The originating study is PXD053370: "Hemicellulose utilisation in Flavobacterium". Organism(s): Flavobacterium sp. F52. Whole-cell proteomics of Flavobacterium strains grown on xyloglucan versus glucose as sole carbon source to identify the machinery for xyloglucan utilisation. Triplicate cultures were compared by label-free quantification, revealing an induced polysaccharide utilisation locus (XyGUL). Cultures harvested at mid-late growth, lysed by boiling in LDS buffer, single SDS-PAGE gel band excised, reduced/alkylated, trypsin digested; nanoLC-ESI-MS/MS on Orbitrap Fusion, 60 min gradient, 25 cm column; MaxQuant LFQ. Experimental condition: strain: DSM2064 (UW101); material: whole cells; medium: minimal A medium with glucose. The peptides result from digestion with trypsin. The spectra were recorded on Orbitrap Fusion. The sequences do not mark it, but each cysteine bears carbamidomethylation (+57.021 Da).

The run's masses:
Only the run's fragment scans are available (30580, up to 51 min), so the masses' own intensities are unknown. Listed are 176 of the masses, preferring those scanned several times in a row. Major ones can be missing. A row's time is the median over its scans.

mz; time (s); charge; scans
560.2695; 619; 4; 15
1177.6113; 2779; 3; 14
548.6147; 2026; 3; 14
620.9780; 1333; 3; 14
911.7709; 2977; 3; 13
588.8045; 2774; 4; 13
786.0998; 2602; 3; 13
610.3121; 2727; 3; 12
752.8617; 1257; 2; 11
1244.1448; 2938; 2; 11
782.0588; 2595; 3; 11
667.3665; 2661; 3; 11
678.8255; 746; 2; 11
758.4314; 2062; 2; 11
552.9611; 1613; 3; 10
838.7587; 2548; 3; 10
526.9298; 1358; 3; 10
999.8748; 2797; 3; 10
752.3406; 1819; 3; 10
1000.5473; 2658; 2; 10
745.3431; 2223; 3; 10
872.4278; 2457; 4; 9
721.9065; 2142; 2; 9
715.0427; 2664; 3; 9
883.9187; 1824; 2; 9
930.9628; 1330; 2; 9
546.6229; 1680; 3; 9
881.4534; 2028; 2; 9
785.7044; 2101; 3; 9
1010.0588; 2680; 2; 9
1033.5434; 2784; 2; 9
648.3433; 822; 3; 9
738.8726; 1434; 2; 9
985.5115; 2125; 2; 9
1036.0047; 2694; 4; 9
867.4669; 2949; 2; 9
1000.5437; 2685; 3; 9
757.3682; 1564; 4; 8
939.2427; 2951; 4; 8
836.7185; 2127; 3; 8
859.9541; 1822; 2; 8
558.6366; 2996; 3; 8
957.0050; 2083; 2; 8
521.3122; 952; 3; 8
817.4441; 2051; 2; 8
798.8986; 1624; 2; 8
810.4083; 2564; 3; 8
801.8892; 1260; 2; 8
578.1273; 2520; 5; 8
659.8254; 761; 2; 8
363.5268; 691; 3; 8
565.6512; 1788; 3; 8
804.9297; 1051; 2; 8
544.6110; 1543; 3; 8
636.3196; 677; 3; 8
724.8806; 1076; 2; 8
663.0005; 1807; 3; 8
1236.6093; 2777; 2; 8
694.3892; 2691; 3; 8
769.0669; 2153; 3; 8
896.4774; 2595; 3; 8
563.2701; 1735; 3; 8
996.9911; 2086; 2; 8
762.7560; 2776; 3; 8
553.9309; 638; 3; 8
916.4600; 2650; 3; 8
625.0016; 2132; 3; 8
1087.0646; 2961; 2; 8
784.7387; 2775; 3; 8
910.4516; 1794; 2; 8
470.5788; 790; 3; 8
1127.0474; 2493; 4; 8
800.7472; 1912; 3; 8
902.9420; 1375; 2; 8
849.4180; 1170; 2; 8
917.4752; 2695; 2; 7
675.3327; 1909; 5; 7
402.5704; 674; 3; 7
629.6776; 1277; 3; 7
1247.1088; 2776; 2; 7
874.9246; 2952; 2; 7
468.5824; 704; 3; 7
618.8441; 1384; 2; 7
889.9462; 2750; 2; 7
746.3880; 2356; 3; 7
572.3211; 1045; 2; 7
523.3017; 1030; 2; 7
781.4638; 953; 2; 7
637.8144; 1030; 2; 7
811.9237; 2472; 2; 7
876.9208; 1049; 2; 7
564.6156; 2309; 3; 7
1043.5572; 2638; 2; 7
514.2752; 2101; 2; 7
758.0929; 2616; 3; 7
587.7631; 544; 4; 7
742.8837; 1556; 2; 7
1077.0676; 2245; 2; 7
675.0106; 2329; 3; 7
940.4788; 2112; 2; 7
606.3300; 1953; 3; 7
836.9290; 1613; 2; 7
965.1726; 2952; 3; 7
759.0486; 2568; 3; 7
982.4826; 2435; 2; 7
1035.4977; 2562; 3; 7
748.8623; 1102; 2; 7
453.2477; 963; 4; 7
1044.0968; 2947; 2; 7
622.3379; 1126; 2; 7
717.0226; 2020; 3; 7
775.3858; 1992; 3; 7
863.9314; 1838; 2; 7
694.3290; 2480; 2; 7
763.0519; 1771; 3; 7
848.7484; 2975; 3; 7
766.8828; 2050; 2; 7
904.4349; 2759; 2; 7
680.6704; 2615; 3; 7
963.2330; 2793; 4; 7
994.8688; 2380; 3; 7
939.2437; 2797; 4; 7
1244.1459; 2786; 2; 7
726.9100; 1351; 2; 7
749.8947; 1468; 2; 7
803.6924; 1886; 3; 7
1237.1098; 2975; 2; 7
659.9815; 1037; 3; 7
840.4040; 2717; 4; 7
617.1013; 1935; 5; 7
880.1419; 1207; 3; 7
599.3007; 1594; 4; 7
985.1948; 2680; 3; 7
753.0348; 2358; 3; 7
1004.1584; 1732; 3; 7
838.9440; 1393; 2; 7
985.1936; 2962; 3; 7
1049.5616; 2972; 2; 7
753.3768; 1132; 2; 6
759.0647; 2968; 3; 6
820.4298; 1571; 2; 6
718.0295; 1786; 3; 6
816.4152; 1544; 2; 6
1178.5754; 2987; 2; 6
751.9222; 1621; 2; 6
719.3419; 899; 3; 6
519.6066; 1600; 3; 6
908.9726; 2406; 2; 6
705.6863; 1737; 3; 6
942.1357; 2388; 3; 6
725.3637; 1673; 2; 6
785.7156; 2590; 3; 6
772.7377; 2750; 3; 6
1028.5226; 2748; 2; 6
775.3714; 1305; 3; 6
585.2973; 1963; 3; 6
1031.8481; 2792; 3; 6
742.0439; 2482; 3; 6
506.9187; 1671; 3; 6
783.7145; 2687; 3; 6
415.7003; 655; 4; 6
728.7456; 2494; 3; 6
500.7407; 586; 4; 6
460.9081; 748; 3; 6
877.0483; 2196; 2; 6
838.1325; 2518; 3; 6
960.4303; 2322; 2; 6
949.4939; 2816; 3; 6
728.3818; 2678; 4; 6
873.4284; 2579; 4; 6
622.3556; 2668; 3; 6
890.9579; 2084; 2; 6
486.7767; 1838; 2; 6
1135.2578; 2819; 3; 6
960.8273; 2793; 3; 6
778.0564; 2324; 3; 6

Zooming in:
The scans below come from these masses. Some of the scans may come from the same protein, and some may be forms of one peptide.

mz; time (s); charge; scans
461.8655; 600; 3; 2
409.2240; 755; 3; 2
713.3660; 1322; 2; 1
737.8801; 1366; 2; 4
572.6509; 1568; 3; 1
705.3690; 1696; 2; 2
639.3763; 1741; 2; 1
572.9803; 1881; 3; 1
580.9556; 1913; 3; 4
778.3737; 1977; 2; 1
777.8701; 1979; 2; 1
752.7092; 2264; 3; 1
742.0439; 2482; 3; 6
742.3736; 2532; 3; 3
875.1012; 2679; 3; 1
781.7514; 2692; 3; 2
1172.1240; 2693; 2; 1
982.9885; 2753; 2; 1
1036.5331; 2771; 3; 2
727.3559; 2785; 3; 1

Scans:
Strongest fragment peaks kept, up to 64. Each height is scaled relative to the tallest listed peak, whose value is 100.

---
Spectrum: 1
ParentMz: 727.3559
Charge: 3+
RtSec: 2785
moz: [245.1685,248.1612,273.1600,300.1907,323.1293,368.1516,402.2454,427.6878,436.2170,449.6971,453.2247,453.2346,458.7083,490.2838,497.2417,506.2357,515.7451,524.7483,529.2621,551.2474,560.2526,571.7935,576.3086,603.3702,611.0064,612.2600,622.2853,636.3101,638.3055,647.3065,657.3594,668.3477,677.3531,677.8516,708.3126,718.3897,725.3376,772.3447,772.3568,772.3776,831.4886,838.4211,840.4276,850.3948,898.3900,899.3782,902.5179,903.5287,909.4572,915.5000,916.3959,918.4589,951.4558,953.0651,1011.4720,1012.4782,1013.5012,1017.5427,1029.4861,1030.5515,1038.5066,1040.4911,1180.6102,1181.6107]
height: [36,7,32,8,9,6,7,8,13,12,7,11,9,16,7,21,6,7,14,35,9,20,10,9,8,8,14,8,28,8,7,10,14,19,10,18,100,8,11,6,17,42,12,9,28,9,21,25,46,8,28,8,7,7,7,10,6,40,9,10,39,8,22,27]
Explained peaks: 725.3376 is y6 | 909.4572 is y8 | 838.4211 is y7 | 1038.5066 is y9 | 638.3055 is y5 | 898.3900 is b9-18 | 916.3959 is b9 | 529.2621 is b5 | 708.3126 is y6-17 | 1029.4861 is b10 | 899.3782 is b9-17 | 772.3447 is b7 | 453.2247 is y3 | 1011.4720 is b10-18
Call: QSAIEQDGSIIEALSNAMFR
Chance of being right: 0.99
From: Translation initiation factor IF-1 (infA, A0A1G5J834, Flavobacterium anhuiense)

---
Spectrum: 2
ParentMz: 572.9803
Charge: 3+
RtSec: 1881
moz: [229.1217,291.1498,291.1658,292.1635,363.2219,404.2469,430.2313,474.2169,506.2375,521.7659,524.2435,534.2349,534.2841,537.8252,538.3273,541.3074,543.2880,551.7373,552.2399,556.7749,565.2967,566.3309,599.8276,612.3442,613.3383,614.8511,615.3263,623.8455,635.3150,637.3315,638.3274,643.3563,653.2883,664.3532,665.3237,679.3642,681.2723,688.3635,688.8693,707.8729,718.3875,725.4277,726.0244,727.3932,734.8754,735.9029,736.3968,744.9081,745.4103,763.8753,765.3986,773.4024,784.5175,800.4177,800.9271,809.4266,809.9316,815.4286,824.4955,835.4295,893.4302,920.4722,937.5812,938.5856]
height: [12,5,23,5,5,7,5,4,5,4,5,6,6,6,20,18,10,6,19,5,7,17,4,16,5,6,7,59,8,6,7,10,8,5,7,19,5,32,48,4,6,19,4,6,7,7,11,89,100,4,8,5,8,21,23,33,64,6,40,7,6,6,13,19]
Explained peaks: 745.4103 is y14^2+ isotope | 744.9081 is y14^2+ | 809.9316 is y15^2+ isotope | 623.8455 is y12^2+ | 688.8693 is y13^2+ isotope | 824.4955 is y8 | 809.4266 is y15^2+ | 688.3635 is y13^2+ | 291.1658 is y3 | 800.9271 is y15-17^2+ | 800.4177 is y15-18^2+ | 725.4277 is y7 | 679.3642 is y13-18^2+ | 541.3074 is y5 | 566.3309 is y11^2+ | 612.3442 is y6 | 937.5812 is y9 | 229.1217 is b2 | 736.3968 is y14-17^2+ | 404.2469 is y4 | 735.9029 is y14-18^2+ | 615.3263 is y12-17^2+ | 614.8511 is y12-18^2+ | 893.4302 is b8 | 537.8252 is y10^2+ | 363.2219 is y7^2+
Call: VELEN(+0.98)GHIVIAHISGK
Chance of being right: 0.99
From: Translation initiation factor IF-1 (infA, A0A1G5J834, Flavobacterium anhuiense)

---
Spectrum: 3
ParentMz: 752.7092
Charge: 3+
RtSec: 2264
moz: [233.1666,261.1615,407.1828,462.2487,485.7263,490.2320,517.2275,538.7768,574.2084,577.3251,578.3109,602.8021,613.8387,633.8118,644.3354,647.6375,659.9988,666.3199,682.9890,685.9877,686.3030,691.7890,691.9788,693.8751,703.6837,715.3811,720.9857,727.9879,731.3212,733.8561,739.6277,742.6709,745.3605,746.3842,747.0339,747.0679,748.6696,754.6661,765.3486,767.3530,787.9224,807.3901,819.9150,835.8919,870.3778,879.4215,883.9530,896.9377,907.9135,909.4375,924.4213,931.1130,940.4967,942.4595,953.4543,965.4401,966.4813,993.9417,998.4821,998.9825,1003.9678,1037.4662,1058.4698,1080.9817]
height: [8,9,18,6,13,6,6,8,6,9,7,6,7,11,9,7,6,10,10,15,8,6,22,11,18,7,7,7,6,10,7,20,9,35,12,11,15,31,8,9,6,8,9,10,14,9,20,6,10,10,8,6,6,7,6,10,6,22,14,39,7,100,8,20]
Explained peaks: 746.3842 is y14^2+ | 883.9530 is y16^2+ | 703.6837 is y19^3+ | 407.1828 is y7^2+ | 998.4821 is y18^2+ | 870.3778 is y8 | 747.0339 is prec-17^3+ | 633.8118 is y12^2+ | 693.8751 is b12^2+ | 819.9150 is y15^2+ | 644.3354 is b11^2+ | 261.1615 is b2 | 765.3486 is b6 | 233.1666 is a2 | 490.2320 is b4 | 966.4813 is y18-64^2+ | 787.9224 is y15-64^2+
Call: FLNDQFPKPLSVGPM(+15.99)AGFM(+15.99)K
Chance of being right: 0.90

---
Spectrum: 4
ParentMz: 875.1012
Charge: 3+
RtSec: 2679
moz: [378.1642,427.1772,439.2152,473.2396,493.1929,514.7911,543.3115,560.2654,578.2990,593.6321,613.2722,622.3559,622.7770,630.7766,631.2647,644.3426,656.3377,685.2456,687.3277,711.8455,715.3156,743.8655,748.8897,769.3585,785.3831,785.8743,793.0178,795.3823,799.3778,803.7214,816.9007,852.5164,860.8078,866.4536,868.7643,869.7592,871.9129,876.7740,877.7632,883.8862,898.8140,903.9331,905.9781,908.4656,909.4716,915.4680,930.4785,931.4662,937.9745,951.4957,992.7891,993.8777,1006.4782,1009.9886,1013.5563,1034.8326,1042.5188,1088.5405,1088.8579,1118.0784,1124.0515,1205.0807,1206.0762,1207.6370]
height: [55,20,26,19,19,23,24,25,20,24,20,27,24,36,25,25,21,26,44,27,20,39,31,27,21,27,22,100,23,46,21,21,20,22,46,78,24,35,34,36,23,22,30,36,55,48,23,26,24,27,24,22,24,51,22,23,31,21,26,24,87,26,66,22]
Explained peaks: no ion series assigned
Call: none found

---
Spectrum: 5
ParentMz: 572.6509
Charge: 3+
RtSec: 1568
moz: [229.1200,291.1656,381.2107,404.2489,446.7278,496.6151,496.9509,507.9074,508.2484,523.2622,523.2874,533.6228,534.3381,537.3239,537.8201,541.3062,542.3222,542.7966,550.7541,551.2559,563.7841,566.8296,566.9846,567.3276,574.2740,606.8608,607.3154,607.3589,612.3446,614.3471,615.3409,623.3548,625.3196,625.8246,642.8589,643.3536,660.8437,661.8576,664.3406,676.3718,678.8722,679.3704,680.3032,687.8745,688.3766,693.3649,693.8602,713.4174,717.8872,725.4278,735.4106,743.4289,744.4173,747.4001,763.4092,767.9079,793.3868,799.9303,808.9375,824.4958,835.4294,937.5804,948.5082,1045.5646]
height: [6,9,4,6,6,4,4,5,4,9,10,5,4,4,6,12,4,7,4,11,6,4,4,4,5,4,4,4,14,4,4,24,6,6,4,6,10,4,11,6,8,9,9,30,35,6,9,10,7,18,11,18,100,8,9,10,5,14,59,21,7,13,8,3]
Compared with scan 2, this peptide measures about 0.99 Da lighter. Shared peaks include that scan's y3, y4, y5, y6, y7, y8, y9 and y10^2+. Shifted by that mass, divided by the ion's charge: that scan's y12^2+ to 623.3548, y13^2+ to 687.8745, y14^2+ to 744.4173, y15^2+ to 808.9375.
Explained peaks: 744.4173 is y14^2+ | 808.9375 is y15^2+ | 688.3766 is y13^2+ isotope | 687.8745 is y13^2+ | 623.3548 is y12^2+ | 824.4958 is y8 | 725.4278 is y7 | 799.9303 is y15-18^2+ | 612.3446 is y6 | 937.5804 is y9 | 541.3062 is y5 | 735.4106 is y14-18^2+ | 679.3704 is y13-18^2+ isotope | 291.1656 is y3 | 678.8722 is y13-18^2+ | 404.2489 is y4 | 446.7278 is b8^2+ | 229.1200 is b2 | 537.8201 is y10^2+ | 496.9509 is y14^3+ isotope | 496.6151 is y14^3+ | 614.3471 is y12-18^2+
Call: VELENGHIVIAHISGK
Chance of being right: 0.99
From: Translation initiation factor IF-1 (infA, A0A1G5J834, Flavobacterium anhuiense)

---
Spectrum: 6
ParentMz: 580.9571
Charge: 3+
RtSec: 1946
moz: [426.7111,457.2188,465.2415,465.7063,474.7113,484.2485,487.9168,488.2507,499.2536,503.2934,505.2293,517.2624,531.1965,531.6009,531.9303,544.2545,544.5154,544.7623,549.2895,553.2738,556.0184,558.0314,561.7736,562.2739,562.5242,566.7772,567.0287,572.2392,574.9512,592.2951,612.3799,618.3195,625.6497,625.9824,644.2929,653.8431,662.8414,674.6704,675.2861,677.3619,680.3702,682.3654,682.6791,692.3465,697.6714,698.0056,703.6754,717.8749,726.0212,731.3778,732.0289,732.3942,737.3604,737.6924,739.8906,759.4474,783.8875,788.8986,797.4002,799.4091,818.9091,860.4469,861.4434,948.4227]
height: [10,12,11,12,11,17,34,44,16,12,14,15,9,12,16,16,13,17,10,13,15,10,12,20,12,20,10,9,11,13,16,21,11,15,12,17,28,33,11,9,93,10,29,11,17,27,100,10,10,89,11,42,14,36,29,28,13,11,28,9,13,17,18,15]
Explained peaks: no ion series assigned
Call: unidentified

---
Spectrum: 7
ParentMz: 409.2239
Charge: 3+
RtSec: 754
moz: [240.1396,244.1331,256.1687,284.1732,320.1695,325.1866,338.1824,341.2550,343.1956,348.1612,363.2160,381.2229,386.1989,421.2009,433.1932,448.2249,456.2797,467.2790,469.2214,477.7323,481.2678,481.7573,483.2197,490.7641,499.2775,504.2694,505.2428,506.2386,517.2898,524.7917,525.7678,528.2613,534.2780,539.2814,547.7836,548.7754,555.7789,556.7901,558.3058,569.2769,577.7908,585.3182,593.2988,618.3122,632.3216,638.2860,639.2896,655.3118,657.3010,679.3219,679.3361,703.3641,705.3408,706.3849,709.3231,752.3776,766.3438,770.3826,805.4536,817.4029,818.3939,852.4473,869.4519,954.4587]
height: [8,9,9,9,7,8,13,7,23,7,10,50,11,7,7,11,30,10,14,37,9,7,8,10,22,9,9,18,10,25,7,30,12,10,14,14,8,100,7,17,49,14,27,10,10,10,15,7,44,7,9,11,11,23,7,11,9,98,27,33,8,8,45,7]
Explained peaks: 556.7901 is y9^2+ | 770.3826 is y6 | 381.2229 is y3 | 869.4519 is y7 | 657.3010 is y5 | 456.2797 is b4 | 528.2613 is y4 | 593.2988 is y5-64 | 805.4536 is y7-64 | 524.7917 is y9-64^2+ | 706.3849 is y6-64 | 343.1956 is int DKV | 499.2775 is y8^2+ | 639.2896 is y5-18 | 547.7836 is y9-18^2+ | 752.3776 is y6-18 | 467.2790 is y8-64^2+ | 490.7641 is y8-17^2+ | 284.1732 is y2 | 341.2550 is int KVI
Call: IDKVIEM(+15.99)PHK
Chance of being right: 0.99
Probable co-eluting peptide: ASLHNADQIEK [z=3] - 632.3216 is y5 | 703.3641 is y6 | 709.3231 is b7 | 817.4029 is y7 | 954.4587 is y8

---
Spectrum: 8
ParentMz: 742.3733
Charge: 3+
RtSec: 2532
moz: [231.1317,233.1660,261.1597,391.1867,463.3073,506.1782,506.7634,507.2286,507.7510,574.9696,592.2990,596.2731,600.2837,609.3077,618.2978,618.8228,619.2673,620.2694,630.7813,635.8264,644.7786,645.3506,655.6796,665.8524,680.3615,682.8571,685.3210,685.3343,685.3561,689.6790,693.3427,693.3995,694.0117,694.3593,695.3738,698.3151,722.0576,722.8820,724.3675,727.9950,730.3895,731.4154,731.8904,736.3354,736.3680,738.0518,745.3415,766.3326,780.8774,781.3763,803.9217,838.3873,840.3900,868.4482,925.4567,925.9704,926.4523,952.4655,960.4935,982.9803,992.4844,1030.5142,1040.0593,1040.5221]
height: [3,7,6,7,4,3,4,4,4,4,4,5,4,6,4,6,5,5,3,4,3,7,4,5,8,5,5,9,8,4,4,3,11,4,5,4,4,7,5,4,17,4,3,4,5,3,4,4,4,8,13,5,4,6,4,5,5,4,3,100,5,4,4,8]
Against scan 3, the neutral mass is about 31.01 Da lighter. Shared peaks include scan 3's b2. Shifted by that mass, divided by the ion's charge: that scan's y18^2+ to 982.9803, y19^3+ to 693.3427.
Explained peaks: 982.9803 is y18^2+ | 730.3895 is y14^2+ | 803.9217 is y15^2+ | 685.3561 is b12-18^2+ | 781.3763 is y7 | 233.1660 is a2 | 391.1867 is y7^2+ | 722.8820 is b13^2+ | 609.3077 is y12-17^2+ | 261.1597 is b2 | 838.3873 is y8 | 736.3680 is prec-18^3+ | 619.2673 is b5 | 766.3326 is b6 | 693.3427 is y19^3+ | 694.3593 is b12^2+ | 1030.5142 is y19-18^2+ | 592.2990 is b10-18^2+ | 635.8264 is b11-18^2+ | 925.4567 is y17^2+
Call: FLN(+0.98)DQFPKPLSVGPMAGFMK
Chance of being right: 0.55
Not ruled out: FLNDQ(+0.98)FPKPLSVGPMAGFMK 0.25

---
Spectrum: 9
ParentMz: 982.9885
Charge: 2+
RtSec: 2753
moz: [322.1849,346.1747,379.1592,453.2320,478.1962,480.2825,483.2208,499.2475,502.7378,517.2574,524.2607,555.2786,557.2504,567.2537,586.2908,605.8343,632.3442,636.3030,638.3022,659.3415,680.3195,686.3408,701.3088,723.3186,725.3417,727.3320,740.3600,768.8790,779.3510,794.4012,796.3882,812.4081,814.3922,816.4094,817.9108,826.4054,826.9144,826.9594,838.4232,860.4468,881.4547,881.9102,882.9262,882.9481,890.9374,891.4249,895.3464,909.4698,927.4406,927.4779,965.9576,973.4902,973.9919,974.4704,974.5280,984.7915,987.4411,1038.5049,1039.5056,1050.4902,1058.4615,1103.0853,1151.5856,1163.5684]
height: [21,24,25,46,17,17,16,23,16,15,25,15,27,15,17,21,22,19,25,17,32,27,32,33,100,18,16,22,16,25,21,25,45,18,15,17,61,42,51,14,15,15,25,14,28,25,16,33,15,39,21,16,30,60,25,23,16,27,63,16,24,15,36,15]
Relative to scan 1, this peptide measures about 215.08 Da lighter. Shared peaks include that scan's y3, y5, y6, y7, y8 and y9. Moved by the same mass: scan 1's b7 to 557.2504 (b5 here), b9 to 701.3088 (b7 here), b10 to 814.3922 (b8 here).
Explained peaks: 725.3417 is y6 | 1039.5056 is b10-17 | 974.4704 is prec-17^2+ | 838.4232 is y7 | 453.2320 is y3 | 814.3922 is b8 | 927.4779 is b9 | 1151.5856 is y10 | 909.4698 is y8 | 701.3088 is b7 | 973.9919 is prec-18^2+ | 890.9374 is y16^2+ | 557.2504 is b5 | 1038.5049 is y9 | 524.2607 is y4 | 638.3022 is y5 | 322.1849 is y2 | 796.3882 is b8-18 | 826.4054 is y15^2+ | 881.9102 is y16-18^2+ | 817.9108 is y15-17^2+
Call: AIEQDGSIIEALSNAMFR
Chance of being right: 0.99
From: Translation initiation factor IF-1 (infA, A0A1G5J834, Flavobacterium anhuiense)

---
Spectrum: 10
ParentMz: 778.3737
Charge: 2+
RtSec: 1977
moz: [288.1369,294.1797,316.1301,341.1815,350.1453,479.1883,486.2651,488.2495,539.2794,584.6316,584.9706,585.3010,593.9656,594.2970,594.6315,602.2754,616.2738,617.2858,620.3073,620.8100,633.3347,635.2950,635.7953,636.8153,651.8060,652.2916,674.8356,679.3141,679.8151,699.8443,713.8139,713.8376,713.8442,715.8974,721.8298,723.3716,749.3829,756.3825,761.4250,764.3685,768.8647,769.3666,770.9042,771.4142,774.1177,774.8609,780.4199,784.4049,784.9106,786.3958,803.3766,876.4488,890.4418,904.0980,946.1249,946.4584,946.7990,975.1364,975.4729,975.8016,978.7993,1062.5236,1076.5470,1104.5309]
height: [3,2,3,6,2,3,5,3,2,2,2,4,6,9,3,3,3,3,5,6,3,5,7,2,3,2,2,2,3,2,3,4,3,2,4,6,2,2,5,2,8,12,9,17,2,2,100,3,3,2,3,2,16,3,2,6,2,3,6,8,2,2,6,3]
Explained peaks: 769.3666 is prec-18^2+ isotope | 768.8647 is prec-18^2+ | 620.8100 is y9^2+ isotope | 1076.5470 is y8 | 486.2651 is y4 | 620.3073 is y9^2+ | 761.4250 is y6 | 288.1369 is a2 | 633.3347 is y5 | 316.1301 is b2 | 479.1883 is b3
Call: EWYWEKFPQNK at M+1
Chance of being right: 0.60

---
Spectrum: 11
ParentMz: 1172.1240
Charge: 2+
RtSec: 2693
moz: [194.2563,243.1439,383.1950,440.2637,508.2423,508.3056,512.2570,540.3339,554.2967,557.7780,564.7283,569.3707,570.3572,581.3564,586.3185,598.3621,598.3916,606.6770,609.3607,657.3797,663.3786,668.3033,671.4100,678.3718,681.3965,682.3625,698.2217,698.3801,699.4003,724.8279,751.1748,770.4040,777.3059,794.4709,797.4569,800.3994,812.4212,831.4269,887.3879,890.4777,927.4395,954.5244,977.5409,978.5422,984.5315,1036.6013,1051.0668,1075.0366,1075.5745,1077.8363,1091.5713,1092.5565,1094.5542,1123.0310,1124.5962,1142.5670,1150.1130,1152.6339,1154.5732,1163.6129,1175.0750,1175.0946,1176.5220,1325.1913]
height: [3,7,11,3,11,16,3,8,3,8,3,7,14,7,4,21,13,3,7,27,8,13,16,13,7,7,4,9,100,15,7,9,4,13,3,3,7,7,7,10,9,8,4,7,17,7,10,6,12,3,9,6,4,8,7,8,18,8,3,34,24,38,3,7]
Explained peaks: 699.4003 is b6 | 1163.6129 is prec-17^2+ | 598.3621 is b5 | 671.4100 is a6 | 508.2423 is y4 | 1051.0668 is y19^2+ | 1152.6339 is b10 | 243.1439 is b2 | 681.3965 is b6-18 | 1092.5565 is y10 | 977.5409 is y9
Call: NKIELTPQIDVDAILTAMTEK
Chance of being right: 0.90

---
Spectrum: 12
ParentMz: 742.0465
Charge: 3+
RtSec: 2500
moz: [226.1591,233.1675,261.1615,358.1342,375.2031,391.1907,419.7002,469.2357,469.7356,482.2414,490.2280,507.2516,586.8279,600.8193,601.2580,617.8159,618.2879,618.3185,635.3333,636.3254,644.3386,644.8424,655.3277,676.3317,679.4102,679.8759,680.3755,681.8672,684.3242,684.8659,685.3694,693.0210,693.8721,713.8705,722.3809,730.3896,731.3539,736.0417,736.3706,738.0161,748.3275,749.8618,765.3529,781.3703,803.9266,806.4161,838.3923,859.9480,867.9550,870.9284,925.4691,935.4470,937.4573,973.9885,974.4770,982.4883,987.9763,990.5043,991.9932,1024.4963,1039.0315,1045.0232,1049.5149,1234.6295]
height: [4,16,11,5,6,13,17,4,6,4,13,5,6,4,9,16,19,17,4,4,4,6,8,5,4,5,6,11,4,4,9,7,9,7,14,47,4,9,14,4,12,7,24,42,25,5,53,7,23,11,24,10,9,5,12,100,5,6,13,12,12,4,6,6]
Against scan 3, this peptide measures about 31.99 Da lighter. Recurring here: that scan's b2, b4, b6, b11^2+ and b12^2+. Shifted by that mass, divided by the ion's charge: that scan's y7^2+ to 391.1907, y8 to 838.3923, y12^2+ to 617.8159, y14^2+ to 730.3896, y15^2+ to 803.9266.
Explained peaks: 982.4883 is y18^2+ | 838.3923 is y8 | 730.3896 is y14^2+ | 781.3703 is y7 | 803.9266 is y15^2+ | 765.3529 is b6 | 925.4691 is y17^2+ | 867.9550 is y16^2+ | 618.2879 is b5 | 419.7002 is y8^2+ | 618.3185 is y12^2+ isotope | 617.8159 is y12^2+ | 233.1675 is a2 | 722.3809 is b13^2+ | 736.3706 is prec-17^3+ | 391.1907 is y7^2+ | 490.2280 is b4 | 1039.0315 is y19^2+ | 748.3275 is b6-17 | 1024.4963 is y10 | 261.1615 is b2 | 681.8672 is y13^2+ | 937.4573 is y9 | 685.3694 is b12-17^2+ | 601.2580 is b5-17 | 693.8721 is b12^2+ | 736.0417 is prec-18^3+ | 655.3277 is y18^3+ | 693.0210 is y19^3+ | 713.8705 is b13-17^2+ | 375.2031 is b3 | 990.5043 is b8 | 1234.6295 is y12 | 644.8424 is b11^2+ isotope | 358.1342 is int NDQ | 973.9885 is b18^2+ | 684.8659 is b12-18^2+ | 469.2357 is y9^2+ | 635.3333 is b11-18^2+ | 600.8193 is b10^2+ | 684.3242 is y6 | 644.3386 is b11^2+ | 482.2414 is y4
Call: FLNDQFPKPLSVGPMAGFMK
Chance of being right: 0.99

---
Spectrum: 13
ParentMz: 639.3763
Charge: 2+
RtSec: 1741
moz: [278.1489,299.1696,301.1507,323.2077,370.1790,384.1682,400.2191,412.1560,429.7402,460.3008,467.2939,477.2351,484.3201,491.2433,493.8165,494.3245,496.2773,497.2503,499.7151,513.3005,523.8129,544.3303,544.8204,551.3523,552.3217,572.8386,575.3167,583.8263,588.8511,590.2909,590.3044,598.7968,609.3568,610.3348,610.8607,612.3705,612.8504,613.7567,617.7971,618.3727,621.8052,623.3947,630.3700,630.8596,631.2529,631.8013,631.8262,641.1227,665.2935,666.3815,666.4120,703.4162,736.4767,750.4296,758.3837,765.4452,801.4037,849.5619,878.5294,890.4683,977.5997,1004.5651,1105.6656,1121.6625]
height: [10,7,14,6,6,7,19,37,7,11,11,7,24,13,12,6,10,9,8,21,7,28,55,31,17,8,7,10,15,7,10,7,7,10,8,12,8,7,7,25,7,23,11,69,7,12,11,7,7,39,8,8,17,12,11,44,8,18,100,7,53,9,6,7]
Explained peaks: 878.5294 is y7 | 630.8596 is prec-17^2+ | 544.8204 is y9-17^2+ | 977.5997 is y8 | 765.4452 is y6 | 666.3815 is y5 | 551.3523 is y4 | 544.3303 is y9-18^2+ | 513.3005 is b5 | 400.2191 is b4 | 588.8511 is y10^2+ | 301.1507 is b3 | 612.3705 is b6 | 630.3700 is prec-18^2+ | 496.2773 is b5-17 | 299.1696 is int AQV | 890.4683 is b8 | 1105.6656 is y9
Call: TAQVLVDYLKK
Chance of being right: 0.99

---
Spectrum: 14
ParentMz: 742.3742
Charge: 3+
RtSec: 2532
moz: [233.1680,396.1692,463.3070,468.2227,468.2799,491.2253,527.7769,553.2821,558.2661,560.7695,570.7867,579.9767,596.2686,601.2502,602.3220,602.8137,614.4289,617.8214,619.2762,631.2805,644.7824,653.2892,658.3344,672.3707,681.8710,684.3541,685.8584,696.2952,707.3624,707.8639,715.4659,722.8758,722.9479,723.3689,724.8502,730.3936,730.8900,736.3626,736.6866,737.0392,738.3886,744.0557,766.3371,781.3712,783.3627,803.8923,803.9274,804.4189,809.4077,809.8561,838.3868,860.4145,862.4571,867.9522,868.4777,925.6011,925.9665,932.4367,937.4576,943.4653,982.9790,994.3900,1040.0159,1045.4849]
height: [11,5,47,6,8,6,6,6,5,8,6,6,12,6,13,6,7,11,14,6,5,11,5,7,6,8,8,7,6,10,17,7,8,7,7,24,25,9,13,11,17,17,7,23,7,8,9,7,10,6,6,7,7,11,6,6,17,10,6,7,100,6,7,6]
Compared with scan 12, the neutral mass is about 0.98 Da heavier. Shared peaks include scan 12's y7, y8, y9, y12^2+, y13^2+, y14^2+, y15^2+ and y16^2+. Moved by the same mass, divided by the ion's charge: that scan's b5 to 619.2762, b6 to 766.3371, b13^2+ to 722.8758, y18^2+ to 982.9790.
Explained peaks: 982.9790 is y18^2+ | 730.8900 is y14^2+ isotope | 730.3936 is y14^2+ | 781.3712 is y7 | 619.2762 is b5 | 736.6866 is prec-17^3+ | 617.8214 is y12^2+ | 233.1680 is a2 | 867.9522 is y16^2+ | 736.3626 is prec-18^3+ | 803.9274 is y15^2+ | 685.8584 is b12-17^2+ | 560.7695 is y11-17^2+ | 766.3371 is b6 | 1040.0159 is b19^2+ | 722.8758 is b13^2+ | 601.2502 is b5-18 | 681.8710 is y13^2+ | 937.4576 is y9 | 553.2821 is y5 | 838.3868 is y8
Call: FLN(+0.98)DQFPKPLSVGPMAGFMK
Chance of being right: 0.70
Not ruled out: FLNDQ(+0.98)FPKPLSVGPMAGFMK 0.25

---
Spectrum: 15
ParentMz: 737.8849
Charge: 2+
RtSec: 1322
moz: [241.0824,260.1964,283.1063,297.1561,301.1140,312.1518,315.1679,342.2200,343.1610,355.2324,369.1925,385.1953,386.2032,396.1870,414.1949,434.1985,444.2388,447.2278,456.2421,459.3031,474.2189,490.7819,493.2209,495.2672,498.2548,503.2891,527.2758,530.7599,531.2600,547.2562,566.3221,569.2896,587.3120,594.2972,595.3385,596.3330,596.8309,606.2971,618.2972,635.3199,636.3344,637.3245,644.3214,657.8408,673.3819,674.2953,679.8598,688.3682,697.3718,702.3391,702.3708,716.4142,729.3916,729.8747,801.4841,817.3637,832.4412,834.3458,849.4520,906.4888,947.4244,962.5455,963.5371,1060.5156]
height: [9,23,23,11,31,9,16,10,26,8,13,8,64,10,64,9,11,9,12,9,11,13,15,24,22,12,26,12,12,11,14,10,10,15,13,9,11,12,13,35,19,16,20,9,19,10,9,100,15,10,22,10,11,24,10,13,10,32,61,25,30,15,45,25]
Explained peaks: 260.1964 is y2 | 702.3708 is y13^2+ | 673.3819 is y6 | 503.2891 is y4 | 729.3916 is prec-17^2+ | 674.2953 is b7 | 801.4841 is y7
Call: ASGEESLKGLNEIK
Chance of being right: 0.90
From: ABC-2 type transport system permease protein (SAMN02927916_3073, A0ABY0LW01, Flavobacterium anhuiense)

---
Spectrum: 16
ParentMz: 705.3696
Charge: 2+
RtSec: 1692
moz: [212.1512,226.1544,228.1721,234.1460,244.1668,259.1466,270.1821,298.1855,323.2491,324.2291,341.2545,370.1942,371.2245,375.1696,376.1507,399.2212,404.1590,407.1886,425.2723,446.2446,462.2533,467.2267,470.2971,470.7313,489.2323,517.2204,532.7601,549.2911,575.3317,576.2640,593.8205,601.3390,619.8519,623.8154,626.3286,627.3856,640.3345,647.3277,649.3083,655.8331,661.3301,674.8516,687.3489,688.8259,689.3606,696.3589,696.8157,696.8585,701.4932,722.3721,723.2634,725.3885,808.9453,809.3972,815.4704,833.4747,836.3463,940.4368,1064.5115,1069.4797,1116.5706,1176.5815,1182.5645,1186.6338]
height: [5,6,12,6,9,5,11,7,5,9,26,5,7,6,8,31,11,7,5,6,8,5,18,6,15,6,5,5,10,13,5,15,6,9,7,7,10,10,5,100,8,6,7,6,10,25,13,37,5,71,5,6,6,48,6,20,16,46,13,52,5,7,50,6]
Explained peaks: 655.8331 is y11^2+ | 722.3721 is y6 | 1069.4797 is y9 | 1182.5645 is y10 | 809.3972 is y7 | 940.4368 is y8 | 696.8585 is prec-17^2+ | 341.2545 is b3 | 696.3589 is prec-18^2+ | 470.2971 is b4 | 489.2323 is int PYDL | 601.3390 is b5 | 576.2640 is int PYDLS | 228.1721 is b2 | 647.3277 is y11-17^2+ | 324.2291 is b3-17 | 623.8154 is b11-17^2+ | 462.2533 is y4 | 376.1507 is int PYD | 1176.5815 is b10 | 234.1460 is y2 | 470.7313 is y8^2+ | 323.2491 is b3-18
Call: VKLEMSPYDLSK
Chance of being right: 0.99
From: Translation initiation factor IF-1 (infA, A0A1G5J834, Flavobacterium anhuiense)

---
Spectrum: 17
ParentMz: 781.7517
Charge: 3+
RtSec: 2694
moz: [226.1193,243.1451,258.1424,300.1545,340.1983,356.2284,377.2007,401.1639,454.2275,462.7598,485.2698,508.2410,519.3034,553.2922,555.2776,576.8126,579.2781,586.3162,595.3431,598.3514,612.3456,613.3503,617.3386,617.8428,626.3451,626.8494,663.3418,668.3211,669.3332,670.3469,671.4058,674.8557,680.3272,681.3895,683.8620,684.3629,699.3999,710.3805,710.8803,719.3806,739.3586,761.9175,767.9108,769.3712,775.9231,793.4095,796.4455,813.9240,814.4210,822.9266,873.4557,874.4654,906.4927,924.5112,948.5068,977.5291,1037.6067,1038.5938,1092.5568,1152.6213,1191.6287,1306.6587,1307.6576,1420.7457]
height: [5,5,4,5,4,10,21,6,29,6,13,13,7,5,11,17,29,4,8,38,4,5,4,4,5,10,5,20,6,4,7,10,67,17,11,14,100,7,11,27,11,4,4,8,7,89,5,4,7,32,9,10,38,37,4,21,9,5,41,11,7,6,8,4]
Same neutral mass as scan 11, at another charge and at about the same time. The peaks in common include that scan's b2, b5, b6, b10, y4, y9 and y10.
Explained peaks: 699.3999 is b6 | 793.4095 is y7 | 680.3272 is y6 | 1092.5568 is y10 | 906.4927 is y8 | 598.3514 is b5 | 924.5112 is b8 | 822.9266 is y15^2+ | 579.2781 is y5 | 454.2275 is int PQID | 719.3806 is b13^2+ | 977.5291 is y9 | 377.2007 is y3 | 668.3211 is int PQIDVD | 576.8126 is b10^2+ | 681.3895 is b6-18 | 684.3629 is b12^2+ isotope | 485.2698 is b4 | 508.2410 is y4 | 683.8620 is b12^2+ | 1152.6213 is b10 | 874.4654 is b16-17^2+ | 356.2284 is b3 | 674.8557 is b12-18^2+ | 873.4557 is y16^2+ | 1037.6067 is b9 | 1307.6576 is y12 isotope | 814.4210 is y15-17^2+ | 519.3034 is b9^2+ | 671.4058 is a6 | 775.9231 is b14^2+ | 1191.6287 is y11 | 462.7598 is b8^2+ | 1306.6587 is y12 | 401.1639 is int DVDA | 796.4455 is b7 | 226.1193 is b2-17 | 663.3418 is y18^3+ | 553.2922 is int PQIDV | 243.1451 is b2 | 300.1545 is int DAI | 626.3451 is b11^2+ | 258.1424 is y2-18 | 617.8428 is b11-17^2+ | 617.3386 is b11-18^2+ | 813.9240 is y15-18^2+
Call: NKIELTPQIDVDAILTAMTEK
Chance of being right: 0.99

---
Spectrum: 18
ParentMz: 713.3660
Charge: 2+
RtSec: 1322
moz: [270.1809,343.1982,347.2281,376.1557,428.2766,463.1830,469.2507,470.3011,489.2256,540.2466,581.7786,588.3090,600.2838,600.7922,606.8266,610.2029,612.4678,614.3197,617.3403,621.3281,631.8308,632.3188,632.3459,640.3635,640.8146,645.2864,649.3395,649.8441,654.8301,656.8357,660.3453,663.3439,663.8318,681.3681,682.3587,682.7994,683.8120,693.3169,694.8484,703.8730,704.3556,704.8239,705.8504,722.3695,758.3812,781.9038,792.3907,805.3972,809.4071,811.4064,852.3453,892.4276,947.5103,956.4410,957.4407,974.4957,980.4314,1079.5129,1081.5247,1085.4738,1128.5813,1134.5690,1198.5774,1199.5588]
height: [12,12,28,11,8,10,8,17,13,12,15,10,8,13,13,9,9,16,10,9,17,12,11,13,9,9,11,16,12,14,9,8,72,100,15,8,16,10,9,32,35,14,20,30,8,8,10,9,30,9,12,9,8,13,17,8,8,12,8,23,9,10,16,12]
Against scan 16, this peptide measures about 15.99 Da heavier. Recurring here: scan 16's b4, y6 and y7. Shifted by that mass, divided by the ion's charge: that scan's b5 to 617.3403, y8 to 956.4410, y9 to 1085.4738, y10 to 1198.5774, y11^2+ to 663.8318.
Explained peaks: 681.3681 is prec-64^2+ | 663.8318 is y11^2+ | 704.3556 is b6 | 722.3695 is y6 | 809.4071 is y7 | 347.2281 is y3 | 1085.4738 is y9 | 470.3011 is b4 | 1198.5774 is y10 | 640.3635 is b6-64 | 956.4410 is y8 | 654.8301 is y11-18^2+ | 1079.5129 is b9 | 617.3403 is b5 | 1134.5690 is y10-64 | 463.1830 is int SPYD | 792.3907 is y7-17
Call: VKLEM(+15.99)SPYDLSK
Chance of being right: 0.99
From: Translation initiation factor IF-1 (infA, A0A1G5J834, Flavobacterium anhuiense)

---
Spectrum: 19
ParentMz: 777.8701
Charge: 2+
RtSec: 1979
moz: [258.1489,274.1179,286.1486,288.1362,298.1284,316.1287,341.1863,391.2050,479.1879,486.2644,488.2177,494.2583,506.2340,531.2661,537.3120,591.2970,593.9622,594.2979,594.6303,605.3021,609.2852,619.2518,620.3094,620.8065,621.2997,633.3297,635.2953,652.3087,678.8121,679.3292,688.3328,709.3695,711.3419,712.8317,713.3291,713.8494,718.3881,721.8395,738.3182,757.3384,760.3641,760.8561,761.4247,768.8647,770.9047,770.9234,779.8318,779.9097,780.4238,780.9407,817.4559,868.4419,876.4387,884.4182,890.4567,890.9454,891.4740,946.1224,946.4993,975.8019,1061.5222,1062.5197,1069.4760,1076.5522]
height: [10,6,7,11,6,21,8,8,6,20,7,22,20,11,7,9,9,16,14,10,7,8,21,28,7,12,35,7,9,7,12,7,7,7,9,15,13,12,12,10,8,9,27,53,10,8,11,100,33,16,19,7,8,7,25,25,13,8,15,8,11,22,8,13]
Explained peaks: 768.8647 is prec-18^2+ | 620.8065 is y9^2+ isotope | 761.4247 is y6 | 890.4567 is y7 | 316.1287 is b2 | 620.3094 is y9^2+ | 486.2644 is y4 | 1076.5522 is y8 | 633.3297 is y5 | 288.1362 is a2 | 1069.4760 is b7 | 479.1879 is b3
Call: EWYWEKFPQNK
Chance of being right: 0.99
Probable co-eluting peptide: YRADVLVEDFAEK [z=2] - 391.2050 is b3 | 494.2583 is y4 | 506.2340 is b4 | 605.3021 is b5 | 609.2852 is y5 | 718.3881 is b6 | 817.4559 is b7 | 946.4993 is b8 | 1061.5222 is b9

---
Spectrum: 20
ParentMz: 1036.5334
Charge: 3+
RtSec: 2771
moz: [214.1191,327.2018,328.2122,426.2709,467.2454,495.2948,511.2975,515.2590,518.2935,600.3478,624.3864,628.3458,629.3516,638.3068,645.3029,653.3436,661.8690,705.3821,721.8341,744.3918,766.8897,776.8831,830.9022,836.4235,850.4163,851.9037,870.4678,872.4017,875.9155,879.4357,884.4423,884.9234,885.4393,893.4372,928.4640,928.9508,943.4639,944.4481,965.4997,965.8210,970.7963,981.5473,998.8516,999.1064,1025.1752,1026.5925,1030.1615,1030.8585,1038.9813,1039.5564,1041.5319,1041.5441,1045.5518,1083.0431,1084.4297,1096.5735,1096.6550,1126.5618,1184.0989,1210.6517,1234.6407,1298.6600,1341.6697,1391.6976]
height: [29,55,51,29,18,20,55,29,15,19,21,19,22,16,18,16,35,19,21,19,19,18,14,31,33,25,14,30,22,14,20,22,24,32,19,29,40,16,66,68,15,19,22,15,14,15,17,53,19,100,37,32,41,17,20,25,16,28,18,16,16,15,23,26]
Explained peaks: 965.4997 is y25^3+ | 327.2018 is b3 | 511.2975 is y4 | 1030.8585 is prec-17^3+ | 661.8690 is y11^2+ | 893.4372 is b16^2+ | 214.1191 is b2 | 426.2709 is b4 | 1126.5618 is y19^2+ | 1096.5735 is y9 | 1341.6697 is y23^2+ | 884.9234 is b16-17^2+ | 624.3864 is y5 | 884.4423 is b16-18^2+ | 495.2948 is b5-18 | 705.3821 is y12^2+ | 981.5473 is y8 | 1083.0431 is y18^2+ | 653.3436 is b12-17^2+
Call: NVIVSETISHIEDNFSLLDDELLHNIK
Chance of being right: 0.90

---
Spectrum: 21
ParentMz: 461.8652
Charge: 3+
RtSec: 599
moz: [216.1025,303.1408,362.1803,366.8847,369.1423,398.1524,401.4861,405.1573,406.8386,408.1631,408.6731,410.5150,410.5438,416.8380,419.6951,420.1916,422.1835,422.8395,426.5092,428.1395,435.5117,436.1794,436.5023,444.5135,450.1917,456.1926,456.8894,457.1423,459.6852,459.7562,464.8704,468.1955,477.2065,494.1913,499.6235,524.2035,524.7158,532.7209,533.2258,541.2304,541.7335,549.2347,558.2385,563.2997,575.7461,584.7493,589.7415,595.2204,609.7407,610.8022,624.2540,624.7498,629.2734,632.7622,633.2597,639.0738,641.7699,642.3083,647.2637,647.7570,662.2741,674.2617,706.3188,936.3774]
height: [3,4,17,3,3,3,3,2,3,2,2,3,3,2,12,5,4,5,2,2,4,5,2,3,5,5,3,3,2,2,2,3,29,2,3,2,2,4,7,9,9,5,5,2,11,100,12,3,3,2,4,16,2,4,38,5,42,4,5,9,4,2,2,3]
Explained peaks: 584.7493 is y9^2+ | 641.7699 is y10^2+ | 633.2597 is y10-17^2+ | 477.2065 is y7^2+ | 362.1803 is y5^2+ | 419.6951 is y6^2+ | 575.7461 is y9-18^2+ | 541.7335 is y8^2+ isotope | 541.2304 is y8^2+ | 456.1926 is prec-17^3+ | 436.1794 is y3-17 | 632.7622 is y10-18^2+ | 532.7209 is y8-17^2+ | 468.1955 is y7-18^2+ | 936.3774 is y7-17 | 706.3188 is y5-17
Call: TNSQDDNRYDR
Chance of being right: 0.99

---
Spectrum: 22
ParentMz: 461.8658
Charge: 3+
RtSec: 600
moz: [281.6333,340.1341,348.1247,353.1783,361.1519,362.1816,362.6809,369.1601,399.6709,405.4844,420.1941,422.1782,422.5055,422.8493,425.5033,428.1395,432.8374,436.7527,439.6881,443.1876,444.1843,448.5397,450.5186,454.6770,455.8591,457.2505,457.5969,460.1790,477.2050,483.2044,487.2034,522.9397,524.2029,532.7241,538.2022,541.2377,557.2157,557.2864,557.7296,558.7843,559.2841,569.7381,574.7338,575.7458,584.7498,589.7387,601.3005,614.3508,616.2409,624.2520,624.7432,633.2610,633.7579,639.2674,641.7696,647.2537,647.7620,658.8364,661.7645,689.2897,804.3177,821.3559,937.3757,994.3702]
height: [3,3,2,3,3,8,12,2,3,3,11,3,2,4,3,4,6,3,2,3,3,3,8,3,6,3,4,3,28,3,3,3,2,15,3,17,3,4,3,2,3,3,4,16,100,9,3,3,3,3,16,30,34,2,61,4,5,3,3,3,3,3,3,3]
The same precursor as scan 21 and at about the same time. Shared peaks include scan 21's y5^2+, y7^2+, y8^2+, y9^2+ and y10^2+.
Explained peaks: 584.7498 is y9^2+ | 641.7696 is y10^2+ | 633.7579 is y10-17^2+ isotope | 633.2610 is y10-17^2+ | 477.2050 is y7^2+ | 541.2377 is y8^2+ | 575.7458 is y9-18^2+ | 532.7241 is y8-17^2+ | 362.1816 is y5^2+ | 455.8591 is prec-18^3+ | 353.1783 is y5-18^2+ | 821.3559 is y6-17
Call: TNSQDDNRYDR
Chance of being right: 0.99

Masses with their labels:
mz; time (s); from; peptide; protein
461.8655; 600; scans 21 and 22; TNSQDDNRYDR; -
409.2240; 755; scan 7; IDKVIEM(+15.99)PHK; -
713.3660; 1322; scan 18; VKLEM(+15.99)SPYDLSK; infA
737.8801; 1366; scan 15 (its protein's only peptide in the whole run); ASGEESLKGLNEIK; ABC-2 type transport system permease protein (A0ABY0LW01) (rests on one peptide)
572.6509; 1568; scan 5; VELENGHIVIAHISGK; infA
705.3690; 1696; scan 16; VKLEMSPYDLSK; infA
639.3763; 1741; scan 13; TAQVLVDYLKK; -
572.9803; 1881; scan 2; VELEN(+0.98)GHIVIAHISGK; infA
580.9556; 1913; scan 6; unassigned; -
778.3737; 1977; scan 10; EWYWEKFPQNK at M+1 (uncertain); -
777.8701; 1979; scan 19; EWYWEKFPQNK; -
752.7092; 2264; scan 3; FLNDQFPKPLSVGPM(+15.99)AGFM(+15.99)K; -
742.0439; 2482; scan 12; FLNDQFPKPLSVGPMAGFMK; -
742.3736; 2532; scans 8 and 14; FLN(+0.98)DQFPKPLSVGPMAGFMK (site uncertain); -
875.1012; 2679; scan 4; unassigned; -
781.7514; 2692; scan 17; NKIELTPQIDVDAILTAMTEK; -
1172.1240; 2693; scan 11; NKIELTPQIDVDAILTAMTEK; -
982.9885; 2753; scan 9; AIEQDGSIIEALSNAMFR; infA
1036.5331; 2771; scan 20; NVIVSETISHIEDNFSLLDDELLHNIK; -
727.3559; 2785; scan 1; QSAIEQDGSIIEALSNAMFR; infA

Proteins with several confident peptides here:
- Scans 1, 2, 5, 9, 16 and 18: 4 peptides of Translation initiation factor IF-1 (infA, A0A1G5J834, Flavobacterium anhuiense). These scans cover residues 4-39 and 53-64 of its 71 residues.